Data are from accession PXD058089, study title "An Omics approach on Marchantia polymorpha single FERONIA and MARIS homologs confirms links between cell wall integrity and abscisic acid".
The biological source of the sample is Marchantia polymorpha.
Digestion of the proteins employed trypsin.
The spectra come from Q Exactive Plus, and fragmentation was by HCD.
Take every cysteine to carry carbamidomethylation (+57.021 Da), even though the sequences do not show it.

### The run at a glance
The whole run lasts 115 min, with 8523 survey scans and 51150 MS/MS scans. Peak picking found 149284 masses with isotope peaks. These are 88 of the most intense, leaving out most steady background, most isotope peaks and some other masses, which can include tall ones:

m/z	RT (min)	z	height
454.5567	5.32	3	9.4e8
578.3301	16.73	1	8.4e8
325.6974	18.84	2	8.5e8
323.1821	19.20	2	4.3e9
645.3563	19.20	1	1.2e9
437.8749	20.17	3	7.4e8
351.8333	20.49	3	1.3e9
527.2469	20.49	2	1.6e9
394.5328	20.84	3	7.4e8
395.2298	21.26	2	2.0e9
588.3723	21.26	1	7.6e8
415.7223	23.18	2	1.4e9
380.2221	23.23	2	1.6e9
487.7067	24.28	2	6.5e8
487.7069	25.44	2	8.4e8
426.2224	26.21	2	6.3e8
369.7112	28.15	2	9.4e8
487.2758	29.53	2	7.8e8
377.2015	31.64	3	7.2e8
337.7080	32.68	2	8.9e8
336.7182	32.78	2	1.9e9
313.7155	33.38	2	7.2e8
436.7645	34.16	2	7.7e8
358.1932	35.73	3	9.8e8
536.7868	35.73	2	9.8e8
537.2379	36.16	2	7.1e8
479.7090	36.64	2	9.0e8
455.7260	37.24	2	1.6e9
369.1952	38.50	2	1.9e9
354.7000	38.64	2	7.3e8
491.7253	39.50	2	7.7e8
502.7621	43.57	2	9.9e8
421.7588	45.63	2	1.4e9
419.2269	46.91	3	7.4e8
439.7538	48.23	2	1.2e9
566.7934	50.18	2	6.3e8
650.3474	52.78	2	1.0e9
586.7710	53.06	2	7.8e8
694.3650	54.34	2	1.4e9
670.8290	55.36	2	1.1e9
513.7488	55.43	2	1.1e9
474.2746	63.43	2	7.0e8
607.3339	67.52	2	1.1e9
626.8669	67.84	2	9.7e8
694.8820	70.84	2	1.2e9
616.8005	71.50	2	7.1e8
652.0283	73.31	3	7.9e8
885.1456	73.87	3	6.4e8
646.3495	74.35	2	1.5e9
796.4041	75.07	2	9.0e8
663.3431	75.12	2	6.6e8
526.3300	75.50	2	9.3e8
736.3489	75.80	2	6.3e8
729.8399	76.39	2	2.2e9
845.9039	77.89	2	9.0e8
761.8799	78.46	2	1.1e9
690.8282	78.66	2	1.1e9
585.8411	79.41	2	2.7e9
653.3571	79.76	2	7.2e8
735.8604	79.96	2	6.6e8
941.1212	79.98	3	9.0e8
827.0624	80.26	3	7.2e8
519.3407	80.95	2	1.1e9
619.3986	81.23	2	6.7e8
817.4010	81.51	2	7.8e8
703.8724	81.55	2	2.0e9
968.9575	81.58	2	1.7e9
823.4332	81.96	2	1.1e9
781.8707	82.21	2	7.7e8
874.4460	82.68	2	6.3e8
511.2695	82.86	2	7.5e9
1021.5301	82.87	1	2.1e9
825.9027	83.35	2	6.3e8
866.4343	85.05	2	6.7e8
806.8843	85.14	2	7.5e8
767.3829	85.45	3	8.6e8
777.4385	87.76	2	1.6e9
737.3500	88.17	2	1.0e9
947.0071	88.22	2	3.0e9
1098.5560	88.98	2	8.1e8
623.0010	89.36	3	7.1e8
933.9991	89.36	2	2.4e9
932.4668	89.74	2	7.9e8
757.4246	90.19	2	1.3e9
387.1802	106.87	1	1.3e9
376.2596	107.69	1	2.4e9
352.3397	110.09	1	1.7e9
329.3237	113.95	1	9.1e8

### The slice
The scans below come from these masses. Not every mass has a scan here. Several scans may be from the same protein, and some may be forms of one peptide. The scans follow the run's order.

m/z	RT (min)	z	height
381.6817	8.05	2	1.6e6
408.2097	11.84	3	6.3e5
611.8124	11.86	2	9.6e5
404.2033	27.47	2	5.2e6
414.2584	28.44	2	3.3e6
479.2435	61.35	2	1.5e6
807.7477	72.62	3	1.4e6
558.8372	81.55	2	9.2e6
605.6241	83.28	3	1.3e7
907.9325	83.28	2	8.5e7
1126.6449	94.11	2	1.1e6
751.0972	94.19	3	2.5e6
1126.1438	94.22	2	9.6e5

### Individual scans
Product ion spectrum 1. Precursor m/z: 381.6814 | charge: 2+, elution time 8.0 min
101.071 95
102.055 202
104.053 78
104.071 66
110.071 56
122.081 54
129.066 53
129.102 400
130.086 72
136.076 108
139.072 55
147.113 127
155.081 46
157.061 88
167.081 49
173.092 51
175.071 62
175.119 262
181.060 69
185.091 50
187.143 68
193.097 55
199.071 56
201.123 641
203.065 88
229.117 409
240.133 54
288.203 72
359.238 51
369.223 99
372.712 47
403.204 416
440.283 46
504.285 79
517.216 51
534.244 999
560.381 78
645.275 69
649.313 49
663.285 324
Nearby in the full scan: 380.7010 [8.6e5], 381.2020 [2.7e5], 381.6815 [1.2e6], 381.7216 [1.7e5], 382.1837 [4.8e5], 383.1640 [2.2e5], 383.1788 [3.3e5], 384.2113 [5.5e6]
Leading candidate: VEMGGNR
ID confidence: 99%
Protein: Diacylglycerol kinase (Mp_1g28540, A0AAF6AV93)
Identified fragments: {"E immonium": 102.055, "M immonium": 104.053, "y1": 175.119, "a2": 201.123, "b2": 229.117, "y4": 403.204, "y5-NH3": 517.216, "y5": 534.244, "y6-H2O": 645.275, "y6": 663.285}

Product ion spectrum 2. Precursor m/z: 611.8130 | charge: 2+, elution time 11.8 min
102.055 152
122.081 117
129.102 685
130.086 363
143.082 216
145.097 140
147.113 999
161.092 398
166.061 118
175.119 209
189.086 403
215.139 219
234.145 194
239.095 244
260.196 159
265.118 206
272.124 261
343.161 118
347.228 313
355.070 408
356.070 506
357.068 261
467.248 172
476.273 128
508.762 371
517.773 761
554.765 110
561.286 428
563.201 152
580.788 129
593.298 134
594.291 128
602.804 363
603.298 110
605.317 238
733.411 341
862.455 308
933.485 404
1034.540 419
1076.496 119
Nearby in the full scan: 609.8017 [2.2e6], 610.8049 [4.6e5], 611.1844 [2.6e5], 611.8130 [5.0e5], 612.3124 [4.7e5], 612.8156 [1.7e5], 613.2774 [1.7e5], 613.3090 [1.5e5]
Leading candidate: TSTAEKEESLK
ID confidence: 99%
Protein: Diacylglycerol kinase (Mp_1g28540, A0AAF6AV93)
Identified fragments: {"E immonium": 102.055, "y1-H2O": 129.102, "y1-NH3": 130.086, "y1": 147.113, "a2": 161.092, "b2": 189.086, "y2": 260.196, "b3-H2O": 272.124, "b4-H2O": 343.161, "y3": 347.228, "y8^2": 467.248, "y4": 476.273, "y9-H2O^2": 508.762, "y9^2": 517.773, "y10^2": 561.286, "p-H2O^2": 602.804, "p-NH3^2": 603.298, "y5": 605.317, "y6": 733.411, "y7": 862.455, "y8": 933.485, "y9": 1034.540, "b10": 1076.496}

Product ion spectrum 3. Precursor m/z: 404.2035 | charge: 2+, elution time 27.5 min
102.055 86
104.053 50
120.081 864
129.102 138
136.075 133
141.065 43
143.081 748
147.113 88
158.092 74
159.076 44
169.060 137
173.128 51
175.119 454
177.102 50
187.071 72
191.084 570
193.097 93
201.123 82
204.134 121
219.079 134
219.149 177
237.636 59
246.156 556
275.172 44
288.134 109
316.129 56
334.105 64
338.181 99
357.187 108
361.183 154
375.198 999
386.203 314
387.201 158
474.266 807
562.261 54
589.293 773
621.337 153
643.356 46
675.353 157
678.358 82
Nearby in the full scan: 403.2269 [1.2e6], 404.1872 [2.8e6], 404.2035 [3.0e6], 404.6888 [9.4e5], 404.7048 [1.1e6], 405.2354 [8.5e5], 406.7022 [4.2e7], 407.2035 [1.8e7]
Leading candidate: EGFVEAR
ID confidence: 99%
Protein: Diacylglycerol kinase (Mp_1g28540, A0AAF6AV93)
Identified fragments: {"a1": 102.055, "F immonium": 120.081, "y1-NH3": 158.092, "a2": 159.076, "b2-H2O": 169.060, "y1": 175.119, "b2": 187.071, "y4^2": 237.636, "y2": 246.156, "b3-H2O": 316.129, "y3-H2O": 357.187, "y3": 375.198, "y4": 474.266, "y5": 621.337, "y6": 678.358}

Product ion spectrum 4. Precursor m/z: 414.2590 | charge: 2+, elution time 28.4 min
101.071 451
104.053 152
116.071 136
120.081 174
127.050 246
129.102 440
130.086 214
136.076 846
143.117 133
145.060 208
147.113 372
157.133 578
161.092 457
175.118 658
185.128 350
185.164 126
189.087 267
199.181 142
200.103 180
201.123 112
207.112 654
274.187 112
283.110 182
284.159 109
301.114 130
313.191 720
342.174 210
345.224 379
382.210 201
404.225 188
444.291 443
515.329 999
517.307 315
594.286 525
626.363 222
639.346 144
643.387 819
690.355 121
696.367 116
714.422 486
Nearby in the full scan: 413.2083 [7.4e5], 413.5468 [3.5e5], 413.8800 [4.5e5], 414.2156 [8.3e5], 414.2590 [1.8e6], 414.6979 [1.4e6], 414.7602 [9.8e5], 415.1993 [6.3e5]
Leading candidate: LAQAVAVR
ID confidence: 99%
Protein: Diacylglycerol kinase (Mp_1g28540, A0AAF6AV93)
Identified fragments: {"Q immonium": 101.071, "a2": 157.133, "y1": 175.118, "b2": 185.128, "int AQ": 200.103, "y2": 274.187, "y3": 345.224, "y4": 444.291, "y5": 515.329, "y6-NH3": 626.363, "y6": 643.387, "y7": 714.422}

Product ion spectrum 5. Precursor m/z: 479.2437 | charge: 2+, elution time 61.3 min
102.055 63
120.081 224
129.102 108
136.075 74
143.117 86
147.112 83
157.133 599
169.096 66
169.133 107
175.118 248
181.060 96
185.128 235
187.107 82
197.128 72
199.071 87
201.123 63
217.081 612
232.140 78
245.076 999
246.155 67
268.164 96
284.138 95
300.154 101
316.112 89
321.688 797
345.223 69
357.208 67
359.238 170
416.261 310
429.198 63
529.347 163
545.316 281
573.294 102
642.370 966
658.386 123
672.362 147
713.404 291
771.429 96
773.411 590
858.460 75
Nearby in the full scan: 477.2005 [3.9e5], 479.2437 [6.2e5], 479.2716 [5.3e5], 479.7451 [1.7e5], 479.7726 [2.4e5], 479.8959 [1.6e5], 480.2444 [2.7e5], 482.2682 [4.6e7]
Leading candidate: DEAPWLAR
ID confidence: 99%
Protein: Diacylglycerol kinase (Mp_1g28540, A0AAF6AV93)
Identified fragments: {"E immonium": 102.055, "int LA-CO": 157.133, "int AP": 169.096, "y1": 175.118, "int LA": 185.128, "a2": 217.081, "b2": 245.076, "y2": 246.155, "int PW": 284.138, "b3": 316.112, "y5^2": 321.688, "y6^2": 357.208, "y3": 359.238, "y4": 545.316, "y5": 642.370, "y6": 713.404}

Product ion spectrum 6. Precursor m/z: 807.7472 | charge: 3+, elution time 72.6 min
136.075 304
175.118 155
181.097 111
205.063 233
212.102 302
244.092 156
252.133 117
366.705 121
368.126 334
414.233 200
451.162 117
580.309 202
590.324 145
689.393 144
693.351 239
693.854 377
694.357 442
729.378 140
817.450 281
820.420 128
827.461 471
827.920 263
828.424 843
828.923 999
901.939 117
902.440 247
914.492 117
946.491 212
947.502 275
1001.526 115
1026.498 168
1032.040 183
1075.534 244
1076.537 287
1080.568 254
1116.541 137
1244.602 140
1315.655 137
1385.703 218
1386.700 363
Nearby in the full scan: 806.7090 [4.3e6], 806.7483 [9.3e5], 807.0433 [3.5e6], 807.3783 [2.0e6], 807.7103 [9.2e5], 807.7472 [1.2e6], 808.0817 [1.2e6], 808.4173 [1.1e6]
Leading candidate: SSSPPTSLHVLAGADSSPNGELVAK
ID confidence: 90%
Protein: Diacylglycerol kinase (Mp_1g28540, A0AAF6AV93)
Identified fragments: {"b3-H2O": 244.092, "y8^2": 414.233, "b12-H2O^2": 580.309, "y8": 827.461, "y9": 914.492, "y10": 1001.526, "y21^2": 1032.040, "y22^2": 1080.568, "y13": 1244.602, "y14": 1315.655}

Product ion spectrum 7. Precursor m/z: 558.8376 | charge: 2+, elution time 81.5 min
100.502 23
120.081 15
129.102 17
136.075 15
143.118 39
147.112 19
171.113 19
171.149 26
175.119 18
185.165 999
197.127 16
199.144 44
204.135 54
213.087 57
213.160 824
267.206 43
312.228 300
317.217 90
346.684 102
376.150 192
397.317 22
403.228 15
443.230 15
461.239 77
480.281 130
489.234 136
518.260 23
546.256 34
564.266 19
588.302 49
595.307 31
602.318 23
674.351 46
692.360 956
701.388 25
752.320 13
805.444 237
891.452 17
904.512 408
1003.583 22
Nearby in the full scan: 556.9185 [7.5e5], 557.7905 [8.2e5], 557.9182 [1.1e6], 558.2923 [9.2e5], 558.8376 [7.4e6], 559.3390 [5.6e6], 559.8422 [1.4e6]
Leading candidate: LVVIPDYLGK
ID confidence: 99%
Protein: Diacylglycerol kinase (Mp_1g28540, A0AAF6AV93)
Identified fragments: {"y1-H2O": 129.102, "Y immonium": 136.075, "int LG-CO": 143.118, "y1": 147.112, "int LG": 171.113, "int VV-CO": 171.149, "a2": 185.165, "int VV": 199.144, "y2": 204.135, "int PD": 213.087, "b2": 213.160, "b3": 312.228, "y3": 317.217, "y6^2": 346.684, "int PDY": 376.150, "y7^2": 403.228, "y4": 480.281, "int IPDY": 489.234, "int PDYLG": 546.256, "y5": 595.307, "y6-H2O": 674.351, "y6": 692.360, "y7": 805.444, "y8": 904.512, "y9": 1003.583}

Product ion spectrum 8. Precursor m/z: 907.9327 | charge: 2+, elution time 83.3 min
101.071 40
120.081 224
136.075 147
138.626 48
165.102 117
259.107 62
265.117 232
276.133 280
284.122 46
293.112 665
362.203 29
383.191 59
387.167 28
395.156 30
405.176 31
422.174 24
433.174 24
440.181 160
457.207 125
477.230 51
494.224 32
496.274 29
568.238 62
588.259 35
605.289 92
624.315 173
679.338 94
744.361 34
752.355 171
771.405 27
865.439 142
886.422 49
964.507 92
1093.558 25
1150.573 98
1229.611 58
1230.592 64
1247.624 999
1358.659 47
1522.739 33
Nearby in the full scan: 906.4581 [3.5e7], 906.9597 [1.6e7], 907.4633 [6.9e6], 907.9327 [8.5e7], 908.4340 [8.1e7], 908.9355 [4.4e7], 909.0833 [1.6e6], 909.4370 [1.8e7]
Leading candidate: YEFQPGEVLFQDNTK
ID confidence: 99%
Protein: Uncharacterized protein (AXG93_154s1760, A0A176VK33)
Identified fragments: {"Q immonium": 101.071, "F immonium": 120.081, "Y immonium": 136.075, "a2": 265.117, "int FQ": 276.133, "int PGE": 284.122, "b2": 293.112, "y3": 362.203, "int PGEV": 383.191, "int EFQ-H2O": 387.167, "int EFQ": 405.176, "b3-H2O": 422.174, "b3": 440.181, "y4": 477.230, "int PGEVL": 496.274, "b4": 568.238, "y5-NH3": 588.259, "y5": 605.289, "y11^2": 624.315, "y12-H2O^2": 679.338, "y6": 752.355, "y7": 865.439, "y8": 964.507, "y9": 1093.558, "y10": 1150.573, "y11-H2O": 1229.611, "y11-NH3": 1230.592, "y11": 1247.624, "y12-NH3": 1358.659, "y13": 1522.739}

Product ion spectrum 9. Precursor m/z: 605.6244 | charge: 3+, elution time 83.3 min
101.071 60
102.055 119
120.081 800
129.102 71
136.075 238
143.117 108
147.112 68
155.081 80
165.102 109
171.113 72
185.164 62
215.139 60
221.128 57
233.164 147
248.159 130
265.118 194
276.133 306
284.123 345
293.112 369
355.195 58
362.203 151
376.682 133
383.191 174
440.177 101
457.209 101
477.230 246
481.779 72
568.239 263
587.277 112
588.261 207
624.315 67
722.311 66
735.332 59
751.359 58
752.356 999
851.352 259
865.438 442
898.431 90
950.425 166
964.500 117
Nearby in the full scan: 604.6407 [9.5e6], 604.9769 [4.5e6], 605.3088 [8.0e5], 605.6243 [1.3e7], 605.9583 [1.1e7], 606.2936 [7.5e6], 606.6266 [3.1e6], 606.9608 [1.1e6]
The same neutral mass as scan 8, at another charge and at about the same time. The peaks in common include that scan's b3, b4, y3, y4, y6, y7, y8 and y11^2.
Leading candidate: YEFQPGEVLFQDNTK
ID confidence: 99%
Protein: Uncharacterized protein (AXG93_154s1760, A0A176VK33)
Identified fragments: {"Q immonium": 101.071, "E immonium": 102.055, "F immonium": 120.081, "y1-H2O": 129.102, "Y immonium": 136.075, "y1": 147.112, "int PG": 155.081, "y2": 248.159, "a2": 265.118, "int FQ": 276.133, "int PGE": 284.123, "b2": 293.112, "y3": 362.203, "y6^2": 376.682, "int PGEV": 383.191, "b3": 440.177, "y4": 477.230, "b4": 568.239, "y5-H2O": 587.277, "y5-NH3": 588.261, "y11^2": 624.315, "b6": 722.311, "y6-NH3": 735.332, "y6": 752.356, "b7": 851.352, "y7": 865.438, "b8": 950.425, "y8": 964.500}

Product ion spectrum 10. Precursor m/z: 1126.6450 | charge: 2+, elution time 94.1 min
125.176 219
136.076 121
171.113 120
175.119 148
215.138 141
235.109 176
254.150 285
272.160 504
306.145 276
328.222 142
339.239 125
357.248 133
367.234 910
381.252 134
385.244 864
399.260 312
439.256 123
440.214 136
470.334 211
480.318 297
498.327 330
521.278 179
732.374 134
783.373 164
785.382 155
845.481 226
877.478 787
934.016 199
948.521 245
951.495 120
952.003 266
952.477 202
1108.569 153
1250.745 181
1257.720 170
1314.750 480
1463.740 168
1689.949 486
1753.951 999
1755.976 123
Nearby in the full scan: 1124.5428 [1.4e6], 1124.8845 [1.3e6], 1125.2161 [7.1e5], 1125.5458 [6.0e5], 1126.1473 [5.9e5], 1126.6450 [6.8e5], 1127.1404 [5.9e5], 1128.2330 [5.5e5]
Leading candidate: AVTLLPGDGIGPLVTGAVVQVM[+15.9949]K selected as M+1
ID confidence: 90%
Protein: Isopropylmalate dehydrogenase-like domain-containing protein (AXG93_1913s1520, A0A176WIK8)
Identified fragments: {"b2": 171.113, "int TL": 215.138, "b3-H2O": 254.150, "b3": 272.160, "int TLL": 328.222, "a4": 357.248, "b4-H2O": 367.234, "int LLPG": 381.252, "b4": 385.244, "int PGDGI": 440.214, "a5": 470.334, "b5-H2O": 480.318, "b5": 498.327, "y4": 521.278, "y18-CH4SO^2": 845.481, "y18^2": 877.478, "y19^2": 934.016, "y9": 948.521, "y13-CH4SO": 1250.745, "y12": 1257.720, "y13": 1314.750, "y18-CH4SO": 1689.949, "y18": 1753.951}

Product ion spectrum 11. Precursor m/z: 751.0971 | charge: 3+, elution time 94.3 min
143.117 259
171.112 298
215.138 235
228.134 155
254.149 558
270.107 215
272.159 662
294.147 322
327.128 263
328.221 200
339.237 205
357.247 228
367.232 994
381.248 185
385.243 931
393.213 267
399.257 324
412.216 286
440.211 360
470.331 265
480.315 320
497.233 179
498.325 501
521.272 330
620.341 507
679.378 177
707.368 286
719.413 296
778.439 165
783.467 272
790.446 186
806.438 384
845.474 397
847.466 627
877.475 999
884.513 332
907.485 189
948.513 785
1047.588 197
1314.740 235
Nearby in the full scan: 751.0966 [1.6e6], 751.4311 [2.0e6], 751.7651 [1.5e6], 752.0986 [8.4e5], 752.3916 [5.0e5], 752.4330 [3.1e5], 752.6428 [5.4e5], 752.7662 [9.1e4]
Leading candidate: AVTLLPGDGIGPLVTGAVVQVM[+15.9949]K
ID confidence: 99%
Protein: Isopropylmalate dehydrogenase-like domain-containing protein (AXG93_1913s1520, A0A176WIK8)
Identified fragments: {"a2": 143.117, "b2": 171.112, "int TL": 215.138, "int VQ": 228.134, "b3-H2O": 254.149, "int PGD": 270.107, "b3": 272.159, "y2": 294.147, "int PGDG": 327.128, "int TLL": 328.221, "a4": 357.247, "b4-H2O": 367.232, "int LLPG": 381.248, "b4": 385.243, "y3": 393.213, "int PGDGI": 440.211, "a5": 470.331, "b5-H2O": 480.315, "int PGDGIG": 497.233, "b5": 498.325, "y4": 521.272, "y5": 620.341, "y6": 719.413, "y8-CH4SO": 783.467, "y7": 790.446, "b9-H2O": 806.438, "y18-CH4SO^2": 845.474, "y8": 847.466, "y18^2": 877.475, "y9-CH4SO": 884.513, "y9": 948.513, "y10": 1047.588, "y13": 1314.740}

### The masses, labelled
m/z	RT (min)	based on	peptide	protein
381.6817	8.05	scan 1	VEMGGNR	Diacylglycerol kinase (A0AAF6AV93)
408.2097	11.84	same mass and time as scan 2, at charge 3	TSTAEKEESLK	Diacylglycerol kinase (A0AAF6AV93)
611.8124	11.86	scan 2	TSTAEKEESLK	Diacylglycerol kinase (A0AAF6AV93)
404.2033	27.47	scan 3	EGFVEAR	Diacylglycerol kinase (A0AAF6AV93)
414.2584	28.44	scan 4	LAQAVAVR	Diacylglycerol kinase (A0AAF6AV93)
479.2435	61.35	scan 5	DEAPWLAR	Diacylglycerol kinase (A0AAF6AV93)
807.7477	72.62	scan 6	SSSPPTSLHVLAGADSSPNGELVAK	Diacylglycerol kinase (A0AAF6AV93)
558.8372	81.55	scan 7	LVVIPDYLGK	Diacylglycerol kinase (A0AAF6AV93)
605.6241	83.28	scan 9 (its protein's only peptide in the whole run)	YEFQPGEVLFQDNTK	Uncharacterized protein (A0A176VK33) (rests on one peptide)
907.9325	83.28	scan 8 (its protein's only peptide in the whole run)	YEFQPGEVLFQDNTK	Uncharacterized protein (A0A176VK33) (rests on one peptide)
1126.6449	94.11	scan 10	AVTLLPGDGIGPLVTGAVVQVM[+15.9949]K selected as M+1	Isopropylmalate dehydrogenase-like domain-containing protein (A0A176WIK8)
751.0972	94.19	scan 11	AVTLLPGDGIGPLVTGAVVQVM[+15.9949]K	Isopropylmalate dehydrogenase-like domain-containing protein (A0A176WIK8)
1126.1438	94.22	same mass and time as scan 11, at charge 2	AVTLLPGDGIGPLVTGAVVQVM[+15.9949]K	Isopropylmalate dehydrogenase-like domain-containing protein (A0A176WIK8)

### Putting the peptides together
- Scans 1, 2, 3, 4, 5, 6 and 7: 7 peptides of Diacylglycerol kinase (Mp_1g28540, A0AAF6AV93). These scans cover residues 66-90, 217-227, 229-238, 482-489, 576-582 and 612-626 of its 667 residues.